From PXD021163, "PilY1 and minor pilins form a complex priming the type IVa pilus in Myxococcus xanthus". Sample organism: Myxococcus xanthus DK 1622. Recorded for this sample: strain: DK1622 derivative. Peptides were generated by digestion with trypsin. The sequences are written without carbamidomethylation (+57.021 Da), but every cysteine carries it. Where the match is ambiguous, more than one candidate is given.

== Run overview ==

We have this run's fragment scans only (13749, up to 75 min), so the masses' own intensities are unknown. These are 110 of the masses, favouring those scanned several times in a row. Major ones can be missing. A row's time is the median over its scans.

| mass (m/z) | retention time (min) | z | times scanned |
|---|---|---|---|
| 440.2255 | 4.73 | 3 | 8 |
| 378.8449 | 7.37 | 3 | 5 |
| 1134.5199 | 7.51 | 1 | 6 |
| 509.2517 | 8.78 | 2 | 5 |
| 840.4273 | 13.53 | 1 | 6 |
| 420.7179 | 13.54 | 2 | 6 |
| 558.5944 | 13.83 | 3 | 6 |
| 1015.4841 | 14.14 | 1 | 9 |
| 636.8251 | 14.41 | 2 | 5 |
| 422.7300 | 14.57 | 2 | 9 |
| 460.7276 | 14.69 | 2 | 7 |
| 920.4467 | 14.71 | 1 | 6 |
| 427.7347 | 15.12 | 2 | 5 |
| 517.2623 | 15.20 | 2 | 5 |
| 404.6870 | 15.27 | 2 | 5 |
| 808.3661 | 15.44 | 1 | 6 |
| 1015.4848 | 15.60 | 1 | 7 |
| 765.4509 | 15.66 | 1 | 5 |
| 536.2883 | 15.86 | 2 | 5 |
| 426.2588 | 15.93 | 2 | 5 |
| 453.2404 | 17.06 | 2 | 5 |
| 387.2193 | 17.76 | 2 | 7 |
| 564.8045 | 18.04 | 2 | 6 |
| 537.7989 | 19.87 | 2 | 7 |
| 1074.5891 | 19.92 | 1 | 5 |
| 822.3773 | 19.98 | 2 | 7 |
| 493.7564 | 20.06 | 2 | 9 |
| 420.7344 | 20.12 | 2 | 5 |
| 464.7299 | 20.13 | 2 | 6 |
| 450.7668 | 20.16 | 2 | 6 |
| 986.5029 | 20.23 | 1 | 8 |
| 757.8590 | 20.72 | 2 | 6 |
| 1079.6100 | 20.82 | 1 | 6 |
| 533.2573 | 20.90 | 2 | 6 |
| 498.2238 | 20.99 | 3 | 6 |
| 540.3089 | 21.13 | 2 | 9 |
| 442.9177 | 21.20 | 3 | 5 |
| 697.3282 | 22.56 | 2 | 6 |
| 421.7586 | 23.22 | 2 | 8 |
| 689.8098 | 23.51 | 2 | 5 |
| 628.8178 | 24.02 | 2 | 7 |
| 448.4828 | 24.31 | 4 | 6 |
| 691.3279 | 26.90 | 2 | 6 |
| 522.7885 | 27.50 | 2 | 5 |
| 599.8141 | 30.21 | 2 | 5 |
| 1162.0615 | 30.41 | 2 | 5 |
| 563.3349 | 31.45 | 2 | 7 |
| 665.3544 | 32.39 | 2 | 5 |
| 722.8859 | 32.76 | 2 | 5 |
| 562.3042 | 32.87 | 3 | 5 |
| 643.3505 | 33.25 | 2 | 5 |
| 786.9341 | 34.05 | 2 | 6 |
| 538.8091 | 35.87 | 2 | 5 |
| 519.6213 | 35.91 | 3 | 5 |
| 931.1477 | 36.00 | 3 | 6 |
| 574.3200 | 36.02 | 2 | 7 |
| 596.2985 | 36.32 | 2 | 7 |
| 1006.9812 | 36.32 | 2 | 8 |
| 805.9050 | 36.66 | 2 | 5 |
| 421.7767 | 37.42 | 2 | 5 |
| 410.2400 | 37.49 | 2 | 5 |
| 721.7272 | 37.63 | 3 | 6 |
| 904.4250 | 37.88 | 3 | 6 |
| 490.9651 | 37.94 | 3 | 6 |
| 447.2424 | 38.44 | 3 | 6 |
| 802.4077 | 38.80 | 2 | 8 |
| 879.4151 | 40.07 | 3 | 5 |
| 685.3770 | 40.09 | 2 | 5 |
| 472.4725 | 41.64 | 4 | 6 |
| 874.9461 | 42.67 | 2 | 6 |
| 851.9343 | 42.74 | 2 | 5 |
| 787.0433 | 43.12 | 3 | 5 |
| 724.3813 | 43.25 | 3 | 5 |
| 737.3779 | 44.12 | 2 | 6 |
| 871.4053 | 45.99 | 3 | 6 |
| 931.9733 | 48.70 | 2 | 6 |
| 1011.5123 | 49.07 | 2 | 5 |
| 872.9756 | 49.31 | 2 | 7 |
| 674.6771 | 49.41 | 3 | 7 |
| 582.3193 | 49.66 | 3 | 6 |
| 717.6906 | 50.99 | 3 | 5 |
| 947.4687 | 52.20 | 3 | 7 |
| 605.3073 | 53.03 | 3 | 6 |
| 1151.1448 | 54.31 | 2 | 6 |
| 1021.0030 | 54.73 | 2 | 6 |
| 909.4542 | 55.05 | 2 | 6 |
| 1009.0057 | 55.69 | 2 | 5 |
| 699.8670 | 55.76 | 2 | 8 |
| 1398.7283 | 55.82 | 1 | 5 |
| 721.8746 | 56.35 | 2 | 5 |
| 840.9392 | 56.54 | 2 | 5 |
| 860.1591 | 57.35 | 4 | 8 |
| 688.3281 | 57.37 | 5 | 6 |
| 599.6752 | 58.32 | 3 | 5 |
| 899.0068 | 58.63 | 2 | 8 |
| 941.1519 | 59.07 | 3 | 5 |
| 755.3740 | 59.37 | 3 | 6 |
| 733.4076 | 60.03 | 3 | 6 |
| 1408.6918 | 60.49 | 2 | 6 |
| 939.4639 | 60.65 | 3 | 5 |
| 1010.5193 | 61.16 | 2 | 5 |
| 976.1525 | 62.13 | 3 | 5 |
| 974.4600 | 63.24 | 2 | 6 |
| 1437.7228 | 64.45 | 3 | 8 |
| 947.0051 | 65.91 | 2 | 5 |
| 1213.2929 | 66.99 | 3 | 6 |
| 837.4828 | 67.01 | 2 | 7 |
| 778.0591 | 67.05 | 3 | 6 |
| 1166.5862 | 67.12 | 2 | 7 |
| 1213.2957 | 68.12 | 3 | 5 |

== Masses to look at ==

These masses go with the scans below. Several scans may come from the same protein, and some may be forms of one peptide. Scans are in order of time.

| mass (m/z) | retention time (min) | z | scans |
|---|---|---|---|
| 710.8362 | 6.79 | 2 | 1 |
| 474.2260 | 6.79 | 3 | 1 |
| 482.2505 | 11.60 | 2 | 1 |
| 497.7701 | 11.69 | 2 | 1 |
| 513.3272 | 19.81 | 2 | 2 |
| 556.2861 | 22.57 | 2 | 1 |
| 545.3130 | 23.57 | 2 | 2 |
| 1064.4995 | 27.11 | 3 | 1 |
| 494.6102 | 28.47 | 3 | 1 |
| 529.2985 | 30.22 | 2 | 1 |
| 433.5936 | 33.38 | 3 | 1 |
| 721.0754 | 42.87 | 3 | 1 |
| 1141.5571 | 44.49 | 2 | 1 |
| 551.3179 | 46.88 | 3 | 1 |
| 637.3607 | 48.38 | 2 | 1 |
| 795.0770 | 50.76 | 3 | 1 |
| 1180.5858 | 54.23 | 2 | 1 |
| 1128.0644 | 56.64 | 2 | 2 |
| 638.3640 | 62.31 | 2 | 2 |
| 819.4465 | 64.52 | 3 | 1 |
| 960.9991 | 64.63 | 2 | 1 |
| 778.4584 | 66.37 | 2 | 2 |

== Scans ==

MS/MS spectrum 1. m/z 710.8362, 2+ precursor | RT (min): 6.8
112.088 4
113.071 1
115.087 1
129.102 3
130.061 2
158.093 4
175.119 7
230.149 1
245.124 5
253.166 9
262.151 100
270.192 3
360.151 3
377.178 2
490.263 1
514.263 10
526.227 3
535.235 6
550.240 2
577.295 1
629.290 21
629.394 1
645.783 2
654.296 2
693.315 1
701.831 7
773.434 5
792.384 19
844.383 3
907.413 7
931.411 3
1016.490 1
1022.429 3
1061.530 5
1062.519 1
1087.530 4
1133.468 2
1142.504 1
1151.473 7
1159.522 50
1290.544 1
Marked peaks: {"y1 +R": 175.12, "y2 +S": 262.15, "y3 +D": 377.18, "y4 +L": 490.26, "y5 +S": 577.30, "y7 +SQ": 792.38, "y8 +D": 907.41, "y10 +ED": 1151.47, "y11++ +R": 654.30, "b2 +IR": 270.19, "b4 +ED": 514.26, "b5 +D": 629.29, "b7 +SQ": 844.38, "b8 +S": 931.41, "b10 +LD": 1159.52, "y1-NH3": 158.09, "y2-NH3": 245.12, "y3-NH3": 360.15, "y10-H2O": 1133.47, "y11-NH3++": 645.78, "b2-NH3": 253.17, "b10-NH3": 1142.50, "p-H2O++": 701.83, "imm(R-NH3)": 112.09}
Top candidate: IREDDSQSLDSR (confidence 99%)

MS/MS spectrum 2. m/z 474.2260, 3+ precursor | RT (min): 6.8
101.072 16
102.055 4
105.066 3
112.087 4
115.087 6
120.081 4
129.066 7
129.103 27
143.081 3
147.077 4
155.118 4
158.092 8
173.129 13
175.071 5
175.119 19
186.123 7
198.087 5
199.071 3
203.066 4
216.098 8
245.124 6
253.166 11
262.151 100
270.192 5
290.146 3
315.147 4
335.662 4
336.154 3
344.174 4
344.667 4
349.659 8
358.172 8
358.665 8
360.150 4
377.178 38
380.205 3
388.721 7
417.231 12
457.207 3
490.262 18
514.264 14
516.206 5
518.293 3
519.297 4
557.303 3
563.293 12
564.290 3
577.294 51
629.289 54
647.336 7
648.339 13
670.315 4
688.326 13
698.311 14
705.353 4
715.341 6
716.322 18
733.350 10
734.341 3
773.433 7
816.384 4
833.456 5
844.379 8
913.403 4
The same neutral mass as scan 1, at another charge and at about the same time. The peaks in common include that scan's b4, b5, b7, y1, y2, y3, y4 and y5.
Marked peaks: {"y1 +R": 175.12, "y2 +S": 262.15, "y3 +D": 377.18, "y4 +L": 490.26, "y5 +S": 577.29, "y6 +Q": 705.35, "b2 +IR": 270.19, "b4 +ED": 514.26, "b5 +D": 629.29, "b5++": 315.15, "b6 +S": 716.32, "b6++": 358.67, "b7 +Q": 844.38, "y1-NH3": 158.09, "y2-NH3": 245.12, "y3-NH3": 360.15, "y6-NH3": 688.33, "y6-H2O++": 344.17, "y6-NH3++": 344.67, "b2-NH3": 253.17, "b6-H2O": 698.31, "b6-H2O++": 349.66, "b8-H2O": 913.40, "b8-H2O++": 457.21, "a7": 816.38, "DS-CO internal": 175.07, "SQ-H2O internal": 198.09, "DS internal": 203.07, "SQ internal": 216.10, "REDD internal": 516.21, "imm(Q)": 101.07, "imm(E)": 102.06, "imm(R-NH3)": 112.09}
Top candidate: IREDDSQSLDSR (confidence 99%)

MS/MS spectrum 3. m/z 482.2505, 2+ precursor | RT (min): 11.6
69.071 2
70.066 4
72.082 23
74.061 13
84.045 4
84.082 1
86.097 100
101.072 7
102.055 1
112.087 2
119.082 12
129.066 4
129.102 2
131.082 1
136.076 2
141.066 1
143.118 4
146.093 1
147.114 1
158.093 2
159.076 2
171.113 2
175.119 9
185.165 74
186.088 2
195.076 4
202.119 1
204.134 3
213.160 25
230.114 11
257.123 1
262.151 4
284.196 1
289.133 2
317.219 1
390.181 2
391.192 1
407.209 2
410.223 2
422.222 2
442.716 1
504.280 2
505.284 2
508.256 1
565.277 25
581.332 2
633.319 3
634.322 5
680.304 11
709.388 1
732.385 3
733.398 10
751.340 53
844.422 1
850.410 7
Marked peaks: {"y1 +R": 175.12, "y3 +TM": 407.21, "y4 +T": 508.26, "y5 +G": 565.28, "y6 +D": 680.30, "y7 +A": 751.34, "y8 +V": 850.41, "b2 +IV": 213.16, "b3 +A": 284.20, "y1-NH3": 158.09, "y2-NH3": 289.13, "y3-NH3": 390.18, "a2": 185.17, "GT-CO internal": 131.08, "GT-H2O internal": 141.07, "VA-CO internal": 143.12, "GT internal": 159.08, "VA internal": 171.11, "imm(V)": 72.08, "imm(T)": 74.06, "imm(L/I)": 86.10, "imm(R-NH3)": 112.09}
Top candidate: IVADGTTMR (confidence 99%)
Another precursor seems to contribute: TQVELESR/2 at m/z 481.25, with b2 230.11, y2 262.15, y3 391.19, y4 504.28, y5 633.32, y6 732.39

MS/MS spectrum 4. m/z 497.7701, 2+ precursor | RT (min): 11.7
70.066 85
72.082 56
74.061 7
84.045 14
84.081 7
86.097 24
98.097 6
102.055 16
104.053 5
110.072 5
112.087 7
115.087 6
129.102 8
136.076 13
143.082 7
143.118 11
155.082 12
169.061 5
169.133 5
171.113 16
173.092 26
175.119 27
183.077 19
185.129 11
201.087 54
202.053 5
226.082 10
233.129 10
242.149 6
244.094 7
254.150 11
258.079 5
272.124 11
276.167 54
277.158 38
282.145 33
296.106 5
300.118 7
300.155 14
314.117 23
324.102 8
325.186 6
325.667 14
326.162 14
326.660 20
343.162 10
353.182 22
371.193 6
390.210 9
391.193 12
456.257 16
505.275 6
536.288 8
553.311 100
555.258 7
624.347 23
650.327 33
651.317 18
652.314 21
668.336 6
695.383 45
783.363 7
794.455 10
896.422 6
Marked peaks: {"y1 +R": 175.12, "y4 +PSP": 456.26, "y5 +P": 553.31, "y5++": 277.16, "y6 +A": 624.35, "y7 +A": 695.38, "y8 +V": 794.46, "b2 +EA": 201.09, "b3 +V": 300.16, "b4 +A": 371.19, "y5-NH3": 536.29, "b2-H2O": 183.08, "b3-H2O": 282.15, "b4-H2O": 353.18, "a1": 102.06, "a2": 173.09, "AA-CO internal": 115.09, "AA internal": 143.08, "AV-CO internal": 143.12, "AV internal": 171.11, "AVA internal": 242.15, "imm(P)": 70.07, "imm(V)": 72.08, "imm(E-H2O)": 84.05, "imm(R-NH3)": 112.09}
Top candidate: EAVAAPPSPR (confidence 99%)

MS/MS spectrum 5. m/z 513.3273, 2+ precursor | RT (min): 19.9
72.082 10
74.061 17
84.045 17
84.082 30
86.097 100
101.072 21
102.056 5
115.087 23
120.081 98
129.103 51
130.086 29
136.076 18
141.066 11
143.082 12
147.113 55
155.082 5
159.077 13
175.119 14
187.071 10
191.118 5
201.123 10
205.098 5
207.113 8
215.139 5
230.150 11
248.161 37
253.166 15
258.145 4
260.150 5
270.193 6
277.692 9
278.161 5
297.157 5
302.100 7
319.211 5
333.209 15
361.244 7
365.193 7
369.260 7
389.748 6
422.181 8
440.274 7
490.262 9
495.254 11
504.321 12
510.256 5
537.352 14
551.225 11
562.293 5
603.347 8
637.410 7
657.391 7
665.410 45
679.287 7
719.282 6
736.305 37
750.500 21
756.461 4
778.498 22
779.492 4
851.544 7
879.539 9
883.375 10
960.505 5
Marked peaks: {"y1 +K": 147.11, "y2 +T": 248.16, "y3 +L": 361.24, "y6 +PAQ": 657.39, "y7 +V": 756.46, "b2 +LR": 270.19, "b3 +V": 369.26, "b5 +PA": 537.35, "b6 +Q": 665.41, "b6++": 333.21, "b7 +L": 778.50, "b7++": 389.75, "b8 +T": 879.54, "b8++": 440.27, "y1-H2O": 129.10, "y1-NH3": 130.09, "y2-H2O": 230.15, "b2-NH3": 253.17, "a6": 637.41, "a7": 750.50, "a8": 851.54, "p-H2O++": 504.32, "LT internal": 215.14, "PAQ internal": 297.16, "imm(V)": 72.08, "imm(T)": 74.06, "imm(Q-NH3)": 84.05, "imm(K-NH3)": 84.08, "imm(L/I)": 86.10, "imm(Q)": 101.07}
Top candidate: LRVPAQLTK (confidence 99%)

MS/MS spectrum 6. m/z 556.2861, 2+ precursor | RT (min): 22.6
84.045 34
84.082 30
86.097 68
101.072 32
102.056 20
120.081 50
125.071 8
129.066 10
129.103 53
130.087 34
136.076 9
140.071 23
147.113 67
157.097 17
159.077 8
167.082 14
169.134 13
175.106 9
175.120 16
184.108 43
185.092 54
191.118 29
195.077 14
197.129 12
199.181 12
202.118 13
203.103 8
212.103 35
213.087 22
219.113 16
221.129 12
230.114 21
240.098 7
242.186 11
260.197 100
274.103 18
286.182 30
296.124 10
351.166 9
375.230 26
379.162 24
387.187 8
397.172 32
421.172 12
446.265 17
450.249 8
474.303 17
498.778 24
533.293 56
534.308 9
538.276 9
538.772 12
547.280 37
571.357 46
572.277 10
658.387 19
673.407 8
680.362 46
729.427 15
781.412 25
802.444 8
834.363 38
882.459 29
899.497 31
Marked peaks: {"y1 +K": 147.11, "y2 +L": 260.20, "y4 +AD": 446.27, "y5 +S": 533.29, "y6 +F": 680.36, "y7 +T": 781.41, "y8 +T": 882.46, "b2 +QT": 230.11, "y1-H2O": 129.10, "y1-NH3": 130.09, "y2-H2O": 242.19, "b2-H2O": 212.10, "b2-NH3": 213.09, "b8-H2O": 834.36, "a1": 101.07, "a2": 202.12, "p-H2O++": 547.28, "SA internal": 159.08, "TT-H2O internal": 185.09, "TT internal": 203.10, "SAD internal": 274.10, "SADL internal": 387.19, "FSAD internal": 421.17, "imm(Q-NH3)": 84.05, "imm(K-NH3)": 84.08, "imm(L/I)": 86.10, "imm(F)": 120.08}
Top candidate: QTTTFSADLK (confidence 99%)
Another precursor seems to contribute: AFEQTCEAASPVVTR/3 at m/z 555.93, with y1 175.12, b2 219.11, y4 474.30, y5 571.36, y6 658.39, y7 729.43

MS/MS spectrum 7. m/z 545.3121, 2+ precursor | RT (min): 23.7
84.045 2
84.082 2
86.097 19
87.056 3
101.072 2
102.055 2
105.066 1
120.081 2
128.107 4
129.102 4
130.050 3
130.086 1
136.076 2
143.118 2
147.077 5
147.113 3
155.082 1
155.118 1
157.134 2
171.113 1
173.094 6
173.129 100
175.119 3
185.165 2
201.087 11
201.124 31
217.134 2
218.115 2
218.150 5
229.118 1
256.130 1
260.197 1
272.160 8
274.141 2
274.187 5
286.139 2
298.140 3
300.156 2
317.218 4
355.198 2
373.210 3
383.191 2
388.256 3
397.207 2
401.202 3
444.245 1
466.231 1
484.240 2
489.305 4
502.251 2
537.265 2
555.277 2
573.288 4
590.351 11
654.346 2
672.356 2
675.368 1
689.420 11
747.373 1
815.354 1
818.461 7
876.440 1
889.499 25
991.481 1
Marked peaks: {"y1 +K": 147.11, "y2 +A": 218.15, "y3 +V": 317.22, "y4 +A": 388.26, "y5 +T": 489.31, "y6 +T": 590.35, "y7 +V": 689.42, "y8 +E": 818.46, "y9 +A": 889.50, "b2 +SI": 201.12, "b3 +A": 272.16, "b4 +E": 401.20, "y1-H2O": 129.10, "y1-NH3": 130.09, "b4-H2O": 383.19, "a2": 173.13, "a4": 373.21, "AV-CO internal": 143.12, "TA-H2O internal": 155.08, "AV internal": 171.11, "TA internal": 173.09, "AE internal": 201.09, "EV internal": 229.12, "TTA-H2O internal": 256.13, "TTA internal": 274.14, "AEV internal": 300.16, "imm(E-H2O)": 84.05, "imm(K-NH3)": 84.08, "imm(L/I)": 86.10, "imm(E)": 102.06}
Top candidate: SIAEVTTAVAK (confidence 99%)

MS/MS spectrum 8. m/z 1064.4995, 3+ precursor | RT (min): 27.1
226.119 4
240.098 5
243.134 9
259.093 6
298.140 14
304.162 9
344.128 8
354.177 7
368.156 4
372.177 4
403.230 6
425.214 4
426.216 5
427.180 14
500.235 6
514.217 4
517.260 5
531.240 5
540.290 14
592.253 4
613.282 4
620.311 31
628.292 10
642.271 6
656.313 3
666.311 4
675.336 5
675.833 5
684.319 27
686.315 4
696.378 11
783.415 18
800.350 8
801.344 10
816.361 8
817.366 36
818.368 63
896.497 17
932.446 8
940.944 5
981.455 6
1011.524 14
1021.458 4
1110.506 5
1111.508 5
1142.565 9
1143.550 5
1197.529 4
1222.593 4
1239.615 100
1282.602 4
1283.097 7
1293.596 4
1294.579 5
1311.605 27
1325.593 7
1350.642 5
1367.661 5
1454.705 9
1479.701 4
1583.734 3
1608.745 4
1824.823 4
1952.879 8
Marked peaks: {"y2 +ER": 304.16, "y3 +V": 403.23, "y4 +H": 540.29, "y6 +GV": 696.38, "y7 +S": 783.42, "y8 +L": 896.50, "y9 +D": 1011.52, "y10 +M": 1142.57, "y11 +P": 1239.62, "y11++": 620.31, "y12 +Q": 1367.66, "y13 +S": 1454.71, "y14 +E": 1583.73, "y17++ +PAE": 940.94, "y23++": 1282.60, "b2 +LE": 243.13, "b3 +E": 372.18, "b4 +Q": 500.24, "b5 +Q": 628.29, "b11": 1311.61, "b11++": 656.31, "b13 +PA": 1479.70, "b14 +E": 1608.75, "b16 +ES": 1824.82, "b17 +Q": 1952.88, "y11-NH3": 1222.59, "y12-NH3": 1350.64, "y12-H2O++": 675.34, "y12-NH3++": 675.83, "b11-H2O": 1293.60, "b11-NH3": 1294.58, "QP internal": 226.12, "EE internal": 259.09, "EAP internal": 298.14, "PMD internal": 344.13, "QQP internal": 354.18, "EEAP internal": 427.18, "PAEES internal": 514.22, "PKEEE internal": 613.28, "PAEESQ internal": 642.27, "PKEEEA internal": 684.32, "y23++ M+1": 1283.10}
Top candidate: LEEQQPKEEEAPAEESQPMDLSGVHVER (confidence 99%)

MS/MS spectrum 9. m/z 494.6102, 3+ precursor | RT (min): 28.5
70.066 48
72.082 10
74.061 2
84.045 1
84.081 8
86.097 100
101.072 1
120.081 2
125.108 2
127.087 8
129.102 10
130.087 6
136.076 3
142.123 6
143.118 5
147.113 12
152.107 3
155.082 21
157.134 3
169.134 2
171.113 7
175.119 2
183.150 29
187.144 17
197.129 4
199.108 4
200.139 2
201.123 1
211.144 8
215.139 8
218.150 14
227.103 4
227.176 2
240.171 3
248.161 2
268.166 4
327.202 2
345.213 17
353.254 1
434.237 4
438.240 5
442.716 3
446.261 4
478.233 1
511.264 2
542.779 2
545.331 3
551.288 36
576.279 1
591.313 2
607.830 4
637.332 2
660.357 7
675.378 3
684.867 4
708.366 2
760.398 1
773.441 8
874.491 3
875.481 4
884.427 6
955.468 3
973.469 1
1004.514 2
Marked peaks: {"y1 +K": 147.11, "y1++": 74.06, "y2 +A": 218.15, "y5 +PFE": 591.31, "y7 +QR": 875.48, "y7++": 438.24, "y8 +E": 1004.51, "y9++ +P": 551.29, "y10++ +L": 607.83, "y12++ +GP": 684.87, "b2 +LG": 171.11, "b3 +P": 268.17, "b8++": 446.26, "y1-H2O": 129.10, "y1-NH3": 130.09, "y2-H2O": 200.14, "y2-NH3": 201.12, "y9-NH3++": 542.78, "a2": 143.12, "a3": 240.17, "GP-CO internal": 127.09, "GP internal": 155.08, "PL-CO internal": 183.15, "PE-CO internal": 199.11, "PL internal": 211.14, "PE internal": 227.10, "PEQR internal": 511.26, "imm(P)": 70.07, "imm(E-H2O)": 84.05, "imm(K-NH3)": 84.08, "imm(L/I)": 86.10, "imm(Q)": 101.07, "imm(F)": 120.08}
Top candidate: LGPLPEQRPFEAK (confidence 99%)

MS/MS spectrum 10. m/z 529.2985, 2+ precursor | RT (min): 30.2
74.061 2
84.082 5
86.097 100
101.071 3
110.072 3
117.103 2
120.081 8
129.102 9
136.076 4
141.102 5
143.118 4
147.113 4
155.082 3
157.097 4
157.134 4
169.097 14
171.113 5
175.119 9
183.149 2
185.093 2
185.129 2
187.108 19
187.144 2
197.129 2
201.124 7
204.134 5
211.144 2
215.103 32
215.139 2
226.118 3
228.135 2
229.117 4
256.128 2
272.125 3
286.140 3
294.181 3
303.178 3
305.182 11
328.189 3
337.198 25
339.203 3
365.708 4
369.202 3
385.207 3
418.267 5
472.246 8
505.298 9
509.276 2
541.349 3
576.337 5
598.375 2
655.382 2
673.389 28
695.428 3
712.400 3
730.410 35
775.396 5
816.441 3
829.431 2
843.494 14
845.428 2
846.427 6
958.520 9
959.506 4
Marked peaks: {"y1 +K": 147.11, "y2 +G": 204.13, "y3 +T": 305.18, "y4 +L": 418.27, "y5 +S": 505.30, "y6 +A": 576.34, "y7 +P": 673.39, "y7++": 337.20, "y8 +G": 730.41, "y8++": 365.71, "y9 +L": 843.49, "y10 +D": 958.52, "b2 +VD": 215.10, "b3 +L": 328.19, "b4 +G": 385.21, "y1-H2O": 129.10, "y7-H2O": 655.38, "y8-H2O": 712.40, "a2": 187.11, "PA-CO internal": 141.10, "LG-CO internal": 143.12, "GP internal": 155.08, "PA internal": 169.10, "LG internal": 171.11, "LT-CO internal": 187.14, "LT-H2O internal": 197.13, "SL internal": 201.12, "LT internal": 215.14, "GPA internal": 226.12, "DL internal": 229.12, "PAS internal": 256.13, "DLG internal": 286.14, "LGPA internal": 339.20, "imm(T)": 74.06, "imm(K-NH3)": 84.08, "imm(L/I)": 86.10}
Top candidate: VDLGPASLTGK (confidence 99%)

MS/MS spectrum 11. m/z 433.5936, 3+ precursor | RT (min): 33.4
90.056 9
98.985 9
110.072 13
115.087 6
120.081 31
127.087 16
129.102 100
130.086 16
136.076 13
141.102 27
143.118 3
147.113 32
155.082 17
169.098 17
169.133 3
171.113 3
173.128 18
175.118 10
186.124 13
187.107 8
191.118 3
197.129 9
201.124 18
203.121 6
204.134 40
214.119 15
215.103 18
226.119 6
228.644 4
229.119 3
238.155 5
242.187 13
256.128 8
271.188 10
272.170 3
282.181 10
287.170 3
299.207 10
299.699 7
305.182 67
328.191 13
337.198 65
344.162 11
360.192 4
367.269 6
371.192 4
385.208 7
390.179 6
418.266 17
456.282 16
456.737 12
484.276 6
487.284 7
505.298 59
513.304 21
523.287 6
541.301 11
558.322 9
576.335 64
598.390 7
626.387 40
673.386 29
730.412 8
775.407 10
Compared with scan 10, the neutral mass is about 241.18 Da heavier. Recurring here: scan 10's y2, y3, y4, y5, y6, y7, y7++ and y8. Shifted by that mass: that scan's b2 to 456.28 (b4 here), b4 to 626.39 (b6 here).
Marked peaks: {"y1 +K": 147.11, "y2 +G": 204.13, "y3 +T": 305.18, "y4 +L": 418.27, "y5 +S": 505.30, "y6 +A": 576.34, "y7 +P": 673.39, "y7++": 337.20, "y8 +G": 730.41, "b2 +LK": 242.19, "b4 +VD": 456.28, "b4++": 228.64, "b6 +LG": 626.39, "y1-H2O": 129.10, "y1-NH3": 130.09, "y2-H2O": 186.12, "y2-NH3": 187.11, "y3-H2O": 287.17, "y4-NH3++": 201.12, "y5-H2O": 487.28, "y6-H2O": 558.32, "y7-H2O++": 328.19, "a6": 598.39, "GP-CO internal": 127.09, "PA-CO internal": 141.10, "LG-CO internal": 143.12, "GP internal": 155.08, "PA internal": 169.10, "LG internal": 171.11, "VD internal": 215.10, "GPA internal": 226.12, "DL internal": 229.12, "PAS internal": 256.13, "VDLG internal": 385.21}
Top candidate: LKVDLGPASLTGK (confidence 99%)

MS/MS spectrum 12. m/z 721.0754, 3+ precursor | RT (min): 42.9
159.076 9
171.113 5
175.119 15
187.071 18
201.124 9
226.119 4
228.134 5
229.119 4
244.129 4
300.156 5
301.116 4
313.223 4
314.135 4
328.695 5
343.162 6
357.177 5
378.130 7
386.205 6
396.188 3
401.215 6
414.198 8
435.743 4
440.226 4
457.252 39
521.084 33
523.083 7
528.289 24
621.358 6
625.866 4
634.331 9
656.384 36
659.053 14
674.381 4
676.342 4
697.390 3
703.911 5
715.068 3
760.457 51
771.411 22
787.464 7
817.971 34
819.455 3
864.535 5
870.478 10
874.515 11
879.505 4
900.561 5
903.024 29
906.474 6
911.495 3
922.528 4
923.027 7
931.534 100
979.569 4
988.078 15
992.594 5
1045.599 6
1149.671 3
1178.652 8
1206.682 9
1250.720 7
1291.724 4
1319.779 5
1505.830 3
Marked peaks: {"y1 +R": 175.12, "y4 +PGQ": 457.25, "y5 +A": 528.29, "y6 +K": 656.38, "y6++": 328.70, "y7 +D": 771.41, "y7++": 386.21, "y8 +V": 870.48, "y8++": 435.74, "y12": 1250.72, "y12++": 625.87, "y13++ +R": 703.91, "y14++ +L": 760.46, "y15++ +D": 817.97, "y16++ +I": 874.52, "y17++ +G": 903.02, "y18++ +G": 931.53, "y18+++": 621.36, "y19++ +L": 988.08, "y19+++": 659.05, "y20++ +D": 1045.60, "b2 +AD": 187.07, "b3 +L": 300.16, "b4 +G": 357.18, "b5 +G": 414.20, "b9": 911.50, "b12 +PGL": 1178.65, "b15 +LVD": 1505.83, "y4-NH3": 440.23, "y18-H2O++": 922.53, "y18-NH3++": 923.03, "y19-NH3++": 979.57, "b5-H2O": 396.19, "a2": 159.08, "p-H2O+++": 715.07, "LG internal": 171.11, "DL-CO internal": 201.12, "APG internal": 226.12, "LGG internal": 228.13, "DL internal": 229.12, "DK internal": 244.13, "DLGG internal": 343.16}
Top candidate: ADLGGIDLRPGLLVDKAPGQR (confidence 99%)

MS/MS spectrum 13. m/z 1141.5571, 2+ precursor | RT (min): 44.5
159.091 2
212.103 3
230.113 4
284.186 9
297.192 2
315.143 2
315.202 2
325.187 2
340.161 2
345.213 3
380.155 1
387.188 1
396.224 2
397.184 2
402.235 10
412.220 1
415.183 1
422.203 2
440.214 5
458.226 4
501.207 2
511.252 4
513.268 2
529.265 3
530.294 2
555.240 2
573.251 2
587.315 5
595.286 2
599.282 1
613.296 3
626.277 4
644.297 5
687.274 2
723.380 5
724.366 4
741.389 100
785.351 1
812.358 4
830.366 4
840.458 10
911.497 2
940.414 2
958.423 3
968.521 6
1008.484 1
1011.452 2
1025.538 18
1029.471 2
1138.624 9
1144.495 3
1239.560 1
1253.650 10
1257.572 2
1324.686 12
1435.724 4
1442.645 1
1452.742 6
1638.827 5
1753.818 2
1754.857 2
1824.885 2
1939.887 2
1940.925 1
Marked peaks: {"y3 +PTK": 345.21, "y4 +G": 402.24, "y5 +Q": 530.29, "y6 +G": 587.32, "y8 +PG": 741.39, "y9 +V": 840.46, "y10 +A": 911.50, "y11 +G": 968.52, "y12 +G": 1025.54, "y12++": 513.27, "y13 +L": 1138.62, "y14 +D": 1253.65, "y15 +A": 1324.69, "y16 +Q": 1452.74, "y17 +W": 1638.83, "y19 +AD": 1824.89, "b3 +AGT": 230.11, "b5 +LD": 458.23, "b6 +A": 529.27, "b7 +D": 644.30, "b8 +W": 830.37, "b9 +Q": 958.42, "b10 +A": 1029.47, "b11 +D": 1144.50, "b12 +L": 1257.57, "b15 +GGA": 1442.65, "y8-H2O": 723.38, "y8-NH3": 724.37, "y16-NH3": 1435.72, "b3-H2O": 212.10, "b4-H2O": 325.19, "b5-H2O": 440.21, "b6-H2O": 511.25, "b7-H2O": 626.28, "b8-H2O": 812.36, "b9-H2O": 940.41, "b10-H2O": 1011.45, "b12-H2O": 1239.56, "WQ internal": 315.14, "PGGQ internal": 340.16, "GTLD internal": 387.19, "PGGQG internal": 397.18, "LDAD internal": 415.18, "ADWQ internal": 501.21, "imm(W)": 159.09}
Top candidate: AGTLDADWQADLGGAVPGGQGPTK (confidence 99%)

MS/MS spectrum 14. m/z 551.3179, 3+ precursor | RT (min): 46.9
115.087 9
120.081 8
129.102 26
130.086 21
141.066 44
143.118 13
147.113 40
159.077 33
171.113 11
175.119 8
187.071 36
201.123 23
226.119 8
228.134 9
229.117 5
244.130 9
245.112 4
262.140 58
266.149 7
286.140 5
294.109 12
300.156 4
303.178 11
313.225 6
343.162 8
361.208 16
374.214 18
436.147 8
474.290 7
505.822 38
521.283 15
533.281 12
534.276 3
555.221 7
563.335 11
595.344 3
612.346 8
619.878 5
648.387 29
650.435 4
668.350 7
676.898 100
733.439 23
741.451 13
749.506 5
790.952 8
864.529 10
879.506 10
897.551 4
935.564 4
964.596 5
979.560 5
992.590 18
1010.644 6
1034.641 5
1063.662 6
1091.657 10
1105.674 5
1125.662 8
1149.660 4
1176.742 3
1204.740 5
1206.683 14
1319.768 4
Compared with scan 12, this peptide measures about 509.27 Da lighter. The peaks in common include that scan's b2 and b3. Moved by the same mass, divided by the ion's charge: that scan's y6 to 147.11 (y1 here), y7 to 262.14 (y2 here), y8 to 361.21 (y3 here), y12 to 741.45 (y7 here), y14++ to 505.82 (y9++ here).
Marked peaks: {"y1 +K": 147.11, "y2 +D": 262.14, "y3 +V": 361.21, "y4 +L": 474.29, "y7 +PGL": 741.45, "y8 +R": 897.55, "y9 +L": 1010.64, "y9++": 505.82, "y10 +D": 1125.66, "y10++": 563.34, "y11++ +I": 619.88, "y12++ +G": 648.39, "y13++ +G": 676.90, "y14++ +L": 733.44, "y15++ +D": 790.95, "b2 +AD": 187.07, "b3 +L": 300.16, "y1-H2O": 129.10, "y1-NH3": 130.09, "y2-H2O": 244.13, "y2-NH3": 245.11, "a2": 159.08, "LG-CO internal": 143.12, "LG internal": 171.11, "DL-CO internal": 201.12, "LGG internal": 228.13, "DL internal": 229.12, "DLG internal": 286.14, "DLGG internal": 343.16, "PGLLVD internal": 595.34}
Top candidate: ADLGGIDLRPGLLVDK (confidence 99%)

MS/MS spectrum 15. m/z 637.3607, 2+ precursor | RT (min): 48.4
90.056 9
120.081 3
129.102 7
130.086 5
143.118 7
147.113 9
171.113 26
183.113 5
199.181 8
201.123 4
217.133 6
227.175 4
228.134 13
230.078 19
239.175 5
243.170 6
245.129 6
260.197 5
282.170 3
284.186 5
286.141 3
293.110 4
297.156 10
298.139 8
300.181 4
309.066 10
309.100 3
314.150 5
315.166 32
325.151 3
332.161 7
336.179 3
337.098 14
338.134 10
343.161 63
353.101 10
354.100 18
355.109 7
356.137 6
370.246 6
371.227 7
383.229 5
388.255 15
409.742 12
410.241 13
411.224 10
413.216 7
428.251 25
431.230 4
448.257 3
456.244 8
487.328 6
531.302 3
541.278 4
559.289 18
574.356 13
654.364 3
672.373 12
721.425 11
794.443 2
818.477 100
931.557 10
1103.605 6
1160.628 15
Marked peaks: {"y1 +K": 147.11, "y2 +I": 260.20, "y3 +Q": 388.26, "y4 +V": 487.33, "y5 +S": 574.36, "y6 +F": 721.43, "y7 +P": 818.48, "y7++": 409.74, "y8 +L": 931.56, "y10 +GD": 1103.61, "y11 +G": 1160.63, "b2 +LG": 171.11, "b3 +G": 228.13, "b4 +D": 343.16, "b5 +L": 456.24, "y1-H2O": 129.10, "y1-NH3": 130.09, "y2-NH3": 243.17, "y3-H2O": 370.25, "y3-NH3": 371.23, "b4-H2O": 325.15, "a2": 143.12, "a4": 315.17, "a5": 428.25, "PF-CO internal": 217.13, "GGD internal": 230.08, "PF internal": 245.13, "GDL internal": 286.14, "PFS-H2O internal": 314.15, "PFS internal": 332.16, "PFSV internal": 431.23, "PFSVQ internal": 559.29, "PFSVQI internal": 672.37, "imm(F)": 120.08, "y7++ M+1": 410.24}
Top candidate: LGGDLPFSVQIK (confidence 99%)

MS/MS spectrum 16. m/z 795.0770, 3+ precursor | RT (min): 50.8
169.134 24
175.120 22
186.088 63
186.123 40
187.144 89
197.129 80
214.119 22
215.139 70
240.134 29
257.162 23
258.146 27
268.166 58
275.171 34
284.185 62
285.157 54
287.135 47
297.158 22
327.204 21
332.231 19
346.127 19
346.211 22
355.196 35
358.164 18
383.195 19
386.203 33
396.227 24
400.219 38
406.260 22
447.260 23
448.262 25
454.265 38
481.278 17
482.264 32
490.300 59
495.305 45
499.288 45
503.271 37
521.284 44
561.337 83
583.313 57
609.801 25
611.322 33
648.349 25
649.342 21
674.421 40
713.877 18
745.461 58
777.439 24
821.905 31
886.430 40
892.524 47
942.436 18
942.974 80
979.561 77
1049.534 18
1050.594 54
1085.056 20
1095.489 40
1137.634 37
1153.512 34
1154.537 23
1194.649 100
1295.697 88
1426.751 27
Marked peaks: {"y3 +GKK": 332.23, "y5 +GT": 490.30, "y6 +A": 561.34, "y7 +L": 674.42, "y8 +A": 745.46, "y9 +F": 892.52, "y10 +S": 979.56, "y11 +A": 1050.59, "y12 +S": 1137.63, "y13 +G": 1194.65, "y14 +T": 1295.70, "y14++": 648.35, "y15 +M": 1426.75, "y15++": 713.88, "y17++ +DT": 821.91, "y18++ +E": 886.43, "y19++ +L": 942.97, "y21++ +NV": 1049.53, "y22++ +A": 1085.06, "b2 +LT": 215.14, "b4 +AN": 400.22, "b5 +V": 499.29, "b2-H2O": 197.13, "b3-H2O": 268.17, "b4-NH3": 383.20, "b5-H2O": 481.28, "b5-NH3": 482.26, "a2": 187.14, "AN internal": 186.09, "GK internal": 186.12, "NV internal": 214.12, "ANV internal": 285.16, "TAN internal": 287.14, "NVL internal": 327.20, "EDT internal": 346.13, "LED internal": 358.16, "TANV internal": 386.20}
Top candidate: LTANVLEDTMTGSASFALAGTGKK (confidence 99%)

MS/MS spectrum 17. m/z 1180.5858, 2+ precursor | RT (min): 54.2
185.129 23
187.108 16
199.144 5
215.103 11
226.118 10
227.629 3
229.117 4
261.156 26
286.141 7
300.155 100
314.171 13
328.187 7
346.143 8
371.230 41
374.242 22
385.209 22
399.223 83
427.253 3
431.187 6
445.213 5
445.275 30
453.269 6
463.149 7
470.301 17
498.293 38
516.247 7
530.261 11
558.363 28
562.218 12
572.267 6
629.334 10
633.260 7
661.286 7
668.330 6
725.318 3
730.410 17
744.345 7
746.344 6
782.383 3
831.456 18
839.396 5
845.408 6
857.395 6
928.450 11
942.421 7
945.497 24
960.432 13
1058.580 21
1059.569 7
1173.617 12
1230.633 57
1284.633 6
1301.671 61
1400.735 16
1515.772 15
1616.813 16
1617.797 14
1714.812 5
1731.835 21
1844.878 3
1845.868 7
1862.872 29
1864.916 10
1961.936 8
Marked peaks: {"y2 +NK": 261.16, "y3 +L": 374.24, "y4 +A": 445.28, "y5 +L": 558.36, "y7 +GD": 730.41, "y8 +T": 831.46, "y9 +N": 945.50, "y10 +I": 1058.58, "y11 +D": 1173.62, "y12 +G": 1230.63, "y13 +A": 1301.67, "y14 +V": 1400.74, "y15 +D": 1515.77, "y16 +T": 1616.81, "y17 +D": 1731.84, "y18 +M": 1862.87, "y19 +V": 1961.94, "b2 +AL": 185.13, "b3 +D": 300.16, "b4 +V": 399.22, "b5 +V": 498.29, "b6 +M": 629.33, "b8 +DT": 845.41, "b9 +D": 960.43, "y13-NH3": 1284.63, "y17-NH3": 1714.81, "y18-H2O": 1844.88, "y18-NH3": 1845.87, "b9-H2O": 942.42, "a4": 371.23, "a5": 470.30, "DV-CO internal": 187.11, "VV internal": 199.14, "DV internal": 215.10, "LD internal": 229.12, "DVA internal": 286.14, "DVV internal": 314.17, "LDV internal": 328.19, "VMD internal": 346.14, "LDVV internal": 427.25, "DVVM internal": 445.21, "MDTD internal": 463.15}
Top candidate: ALDVVMDTDVAGDINTGDLALNK (confidence 99%)

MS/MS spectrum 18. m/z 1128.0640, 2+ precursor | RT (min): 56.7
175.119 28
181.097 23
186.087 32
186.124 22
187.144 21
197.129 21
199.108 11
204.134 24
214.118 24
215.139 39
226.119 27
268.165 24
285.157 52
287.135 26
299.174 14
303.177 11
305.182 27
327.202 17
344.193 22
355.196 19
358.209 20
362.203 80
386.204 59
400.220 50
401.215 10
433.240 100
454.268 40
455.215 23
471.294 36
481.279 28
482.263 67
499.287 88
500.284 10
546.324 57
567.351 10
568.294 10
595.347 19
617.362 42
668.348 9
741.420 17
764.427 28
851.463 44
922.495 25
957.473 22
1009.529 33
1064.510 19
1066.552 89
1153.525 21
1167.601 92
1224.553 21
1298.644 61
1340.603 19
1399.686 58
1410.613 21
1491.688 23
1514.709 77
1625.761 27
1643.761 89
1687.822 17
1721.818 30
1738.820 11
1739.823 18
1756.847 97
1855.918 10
Compared with scan 16, the neutral mass is about 128.10 Da lighter. The peaks in common include that scan's b2, b4 and b5. Moved by the same mass: scan 16's y3 to 204.13 (y2 here), y5 to 362.20 (y4 here), y6 to 433.24 (y5 here), y7 to 546.32 (y6 here), y8 to 617.36 (y7 here).
Marked peaks: {"y2 +GK": 204.13, "y3 +T": 305.18, "y4 +G": 362.20, "y5 +A": 433.24, "y6 +L": 546.32, "y7 +A": 617.36, "y8 +F": 764.43, "y9 +S": 851.46, "y10 +A": 922.50, "y11 +S": 1009.53, "y12 +G": 1066.55, "y13 +T": 1167.60, "y14 +M": 1298.64, "y15 +T": 1399.69, "y16 +D": 1514.71, "y17 +E": 1643.76, "y18 +L": 1756.85, "y19 +V": 1855.92, "b2 +LT": 215.14, "b4 +AN": 400.22, "b5 +V": 499.29, "b7 +LE": 741.42, "b15": 1491.69, "y2-H2O": 186.12, "y4-H2O": 344.19, "y17-H2O": 1625.76, "y18-H2O": 1738.82, "y18-NH3": 1739.82, "b2-H2O": 197.13, "b3-H2O": 268.17, "b5-H2O": 481.28, "b5-NH3": 482.26, "b6-NH3": 595.35, "a2": 187.14, "a5": 471.29, "AN internal": 186.09, "NV internal": 214.12, "ANV internal": 285.16, "TAN internal": 287.14, "NVL internal": 327.20, "TANV internal": 386.20}
Top candidate: LTANVLEDTMTGSASFALAGTGK (confidence 99%)

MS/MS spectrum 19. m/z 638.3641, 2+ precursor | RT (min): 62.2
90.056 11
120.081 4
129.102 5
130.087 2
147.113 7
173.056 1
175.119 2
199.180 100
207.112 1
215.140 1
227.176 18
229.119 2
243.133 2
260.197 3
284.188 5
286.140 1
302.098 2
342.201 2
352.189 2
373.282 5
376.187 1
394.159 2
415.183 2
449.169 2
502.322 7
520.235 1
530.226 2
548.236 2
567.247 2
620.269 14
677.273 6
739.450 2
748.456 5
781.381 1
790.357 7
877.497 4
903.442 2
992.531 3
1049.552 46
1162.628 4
Marked peaks: {"y1 +K": 147.11, "y2 +L": 260.20, "y3 +L": 373.28, "y4 +E": 502.32, "y6 +FV": 748.46, "y7 +E": 877.50, "y8 +D": 992.53, "y9 +G": 1049.55, "y10 +I": 1162.63, "b2 +LI": 227.18, "b8": 903.44, "y1-H2O": 129.10, "y1-NH3": 130.09, "a2": 199.18, "GD internal": 173.06, "EL-CO internal": 215.14, "VE internal": 229.12, "EL internal": 243.13, "IGD internal": 286.14, "GDE internal": 302.10, "VEL internal": 342.20, "EFV internal": 376.19, "IGDE internal": 415.18, "GDEF internal": 449.17, "imm(F)": 120.08}
Top candidate: LIGDEFVELLK (confidence 99%)

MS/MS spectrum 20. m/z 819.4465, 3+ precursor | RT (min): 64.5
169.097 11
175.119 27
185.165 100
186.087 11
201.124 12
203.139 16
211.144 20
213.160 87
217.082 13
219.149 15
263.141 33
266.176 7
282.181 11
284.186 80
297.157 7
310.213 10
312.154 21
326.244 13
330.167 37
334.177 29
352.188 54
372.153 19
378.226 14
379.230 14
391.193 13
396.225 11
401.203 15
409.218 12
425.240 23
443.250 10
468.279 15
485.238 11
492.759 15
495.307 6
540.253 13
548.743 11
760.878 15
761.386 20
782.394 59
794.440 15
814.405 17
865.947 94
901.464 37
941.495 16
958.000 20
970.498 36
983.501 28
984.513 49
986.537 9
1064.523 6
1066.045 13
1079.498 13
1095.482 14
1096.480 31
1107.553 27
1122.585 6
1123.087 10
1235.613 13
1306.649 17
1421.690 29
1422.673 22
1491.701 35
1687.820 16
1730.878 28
Marked peaks: {"y1 +R": 175.12, "y3 +SE": 391.19, "y5++ +YI": 334.18, "y6 +F": 814.41, "y8 +GV": 970.50, "y9 +H": 1107.55, "y10 +Q": 1235.61, "y11 +A": 1306.65, "y12 +D": 1421.69, "y13++ +V": 760.88, "y15 +PL": 1730.88, "y15++": 865.95, "y16++ +A": 901.46, "y17++ +L": 958.00, "y19++ +SE": 1066.05, "y20++ +L": 1122.59, "b2 +VI": 213.16, "b3 +L": 326.24, "a2": 185.17, "AP internal": 169.10, "LS internal": 201.12, "PL internal": 211.14, "SE internal": 217.08, "LAP internal": 282.18, "PLV internal": 310.21, "LSE-H2O internal": 312.15, "LSE internal": 330.17, "SELA internal": 401.20, "PLVD internal": 425.24, "ILSE internal": 443.25, "y13++ M+1": 761.39, "y20++ M+1": 1123.09}
Top candidate: VILSELAPLVDAQHGVFYISER (confidence 99%)

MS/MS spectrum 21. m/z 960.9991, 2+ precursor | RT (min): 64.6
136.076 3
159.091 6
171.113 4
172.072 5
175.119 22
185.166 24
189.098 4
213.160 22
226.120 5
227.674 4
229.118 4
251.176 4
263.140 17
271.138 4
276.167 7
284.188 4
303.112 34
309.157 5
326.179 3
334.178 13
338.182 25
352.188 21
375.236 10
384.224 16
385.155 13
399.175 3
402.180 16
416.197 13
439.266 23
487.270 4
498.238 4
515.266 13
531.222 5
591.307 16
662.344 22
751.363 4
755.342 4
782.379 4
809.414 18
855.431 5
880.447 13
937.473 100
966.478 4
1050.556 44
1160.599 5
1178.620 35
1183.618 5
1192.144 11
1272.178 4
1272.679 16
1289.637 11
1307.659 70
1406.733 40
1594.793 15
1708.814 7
Marked peaks: {"y1 +R": 175.12, "y2 +T": 276.17, "y3 +V": 375.24, "y5 +SE": 591.31, "y6 +A": 662.34, "y7 +F": 809.41, "y8 +A": 880.45, "y9 +G": 937.47, "y10 +L": 1050.56, "y11 +Q": 1178.62, "y12 +E": 1307.66, "y13 +V": 1406.73, "y15 +GM": 1594.79, "y16 +N": 1708.81, "b2 +LV": 213.16, "b4 +NG": 384.22, "b5 +M": 515.27, "y11-H2O": 1160.60, "y12-H2O": 1289.64, "b5-NH3": 498.24, "a2": 185.17, "a5": 487.27, "LG internal": 171.11, "NG internal": 172.07, "VE internal": 229.12, "VNG internal": 271.14, "NGM internal": 303.11, "VNGM internal": 402.18}
Top candidate: LVNGMVEQLGAFASEVTR (confidence 99%)

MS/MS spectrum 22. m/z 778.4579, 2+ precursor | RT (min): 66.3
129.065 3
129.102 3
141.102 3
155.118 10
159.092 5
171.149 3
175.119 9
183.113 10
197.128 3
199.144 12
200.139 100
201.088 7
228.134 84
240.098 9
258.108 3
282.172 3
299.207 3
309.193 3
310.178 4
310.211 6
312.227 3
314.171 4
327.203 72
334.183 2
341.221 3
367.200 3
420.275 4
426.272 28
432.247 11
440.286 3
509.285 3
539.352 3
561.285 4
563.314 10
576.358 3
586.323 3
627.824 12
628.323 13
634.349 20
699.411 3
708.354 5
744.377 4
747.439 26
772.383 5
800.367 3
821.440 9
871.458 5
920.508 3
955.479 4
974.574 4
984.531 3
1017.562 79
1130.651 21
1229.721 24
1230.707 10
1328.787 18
Marked peaks: {"y4": 432.25, "y5 +E": 561.29, "y6 +F": 708.35, "y7 +L": 821.44, "y8 +V": 920.51, "y9 +P": 1017.56, "y9++": 509.29, "y10 +L": 1130.65, "y11 +V": 1229.72, "y12 +V": 1328.79, "b2 +NI": 228.13, "b3 +V": 327.20, "b4 +V": 426.27, "b5 +L": 539.35, "y1-H2O": 129.10, "b3-H2O": 309.19, "b3-NH3": 310.18, "a2": 200.14, "a3": 299.21, "VV-CO internal": 171.15, "PV internal": 197.13, "VV internal": 199.14, "VLP internal": 310.21, "IVV internal": 312.23, "PVLFE internal": 586.32}
Top candidate: NIVVLPVLFEGEVK (confidence 99%)
Another precursor seems to contribute: EALASADQGADTVEQVIASTLSR/3 at m/z 778.06, with y1 175.12, b2 201.09, b3 314.17, y5 563.31, y6 634.35, y7 747.44

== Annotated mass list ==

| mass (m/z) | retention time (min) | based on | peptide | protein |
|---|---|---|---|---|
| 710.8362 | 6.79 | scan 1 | IREDDSQSLDSR | histidine kinase (Q1DEE3) |
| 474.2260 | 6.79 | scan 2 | IREDDSQSLDSR | histidine kinase (Q1DEE3) |
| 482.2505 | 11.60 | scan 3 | IVADGTTMR | AsmA family protein (Q1DFV8) |
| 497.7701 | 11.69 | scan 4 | EAVAAPPSPR | histidine kinase (Q1DEE3) |
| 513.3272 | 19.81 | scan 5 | LRVPAQLTK | AsmA family protein (Q1DFV8) |
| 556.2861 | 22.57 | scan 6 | QTTTFSADLK | AsmA family protein (Q1DFV8) |
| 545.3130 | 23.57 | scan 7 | SIAEVTTAVAK | histidine kinase (Q1DEE3) |
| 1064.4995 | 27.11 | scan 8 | LEEQQPKEEEAPAEESQPMDLSGVHVER | AsmA family protein (Q1DFV8) |
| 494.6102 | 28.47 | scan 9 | LGPLPEQRPFEAK | AsmA family protein (Q1DFV8) |
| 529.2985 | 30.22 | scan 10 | VDLGPASLTGK | AsmA family protein (Q1DFV8) |
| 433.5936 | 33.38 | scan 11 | LKVDLGPASLTGK | AsmA family protein (Q1DFV8) |
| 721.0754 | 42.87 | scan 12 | ADLGGIDLRPGLLVDKAPGQR | AsmA family protein (Q1DFV8) |
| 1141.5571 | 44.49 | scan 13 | AGTLDADWQADLGGAVPGGQGPTK | AsmA family protein (Q1DFV8) |
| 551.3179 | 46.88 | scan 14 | ADLGGIDLRPGLLVDK | AsmA family protein (Q1DFV8) |
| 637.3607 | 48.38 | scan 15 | LGGDLPFSVQIK | AsmA family protein (Q1DFV8) |
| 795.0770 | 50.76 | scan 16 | LTANVLEDTMTGSASFALAGTGKK | AsmA family protein (Q1DFV8) |
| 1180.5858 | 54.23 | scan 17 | ALDVVMDTDVAGDINTGDLALNK | AsmA family protein (Q1DFV8) |
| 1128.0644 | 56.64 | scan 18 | LTANVLEDTMTGSASFALAGTGK | AsmA family protein (Q1DFV8) |
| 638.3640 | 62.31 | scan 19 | LIGDEFVELLK | MotA/TolQ/ExbB proton channel family protein (Q1D3D8) |
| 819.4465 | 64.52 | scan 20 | VILSELAPLVDAQHGVFYISER | histidine kinase (Q1DEE3) |
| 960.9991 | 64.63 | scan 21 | LVNGMVEQLGAFASEVTR | histidine kinase (Q1DEE3) |
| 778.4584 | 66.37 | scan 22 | NIVVLPVLFEGEVK | histidine kinase (Q1DEE3) |

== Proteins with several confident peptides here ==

- Scans 1, 2, 4, 7, 20, 21 and 22: 6 peptides of histidine kinase (MXAN_0712, Q1DEE3). These scans cover residues 11-32, 161-178, 222-232, 1033-1054 and 1120-1133 of its 1967 residues.
- Scans 3, 5, 6, 8, 9, 10, 11, 12, 13, 14, 15, 16, 17 and 18: 14 peptides of AsmA family protein (MXAN_0182, Q1DFV8). These scans cover residues 143-170, 269-292, 312-347, 420-428, 456-476, 500-533, 617-638 and 728-739 of its 900 residues.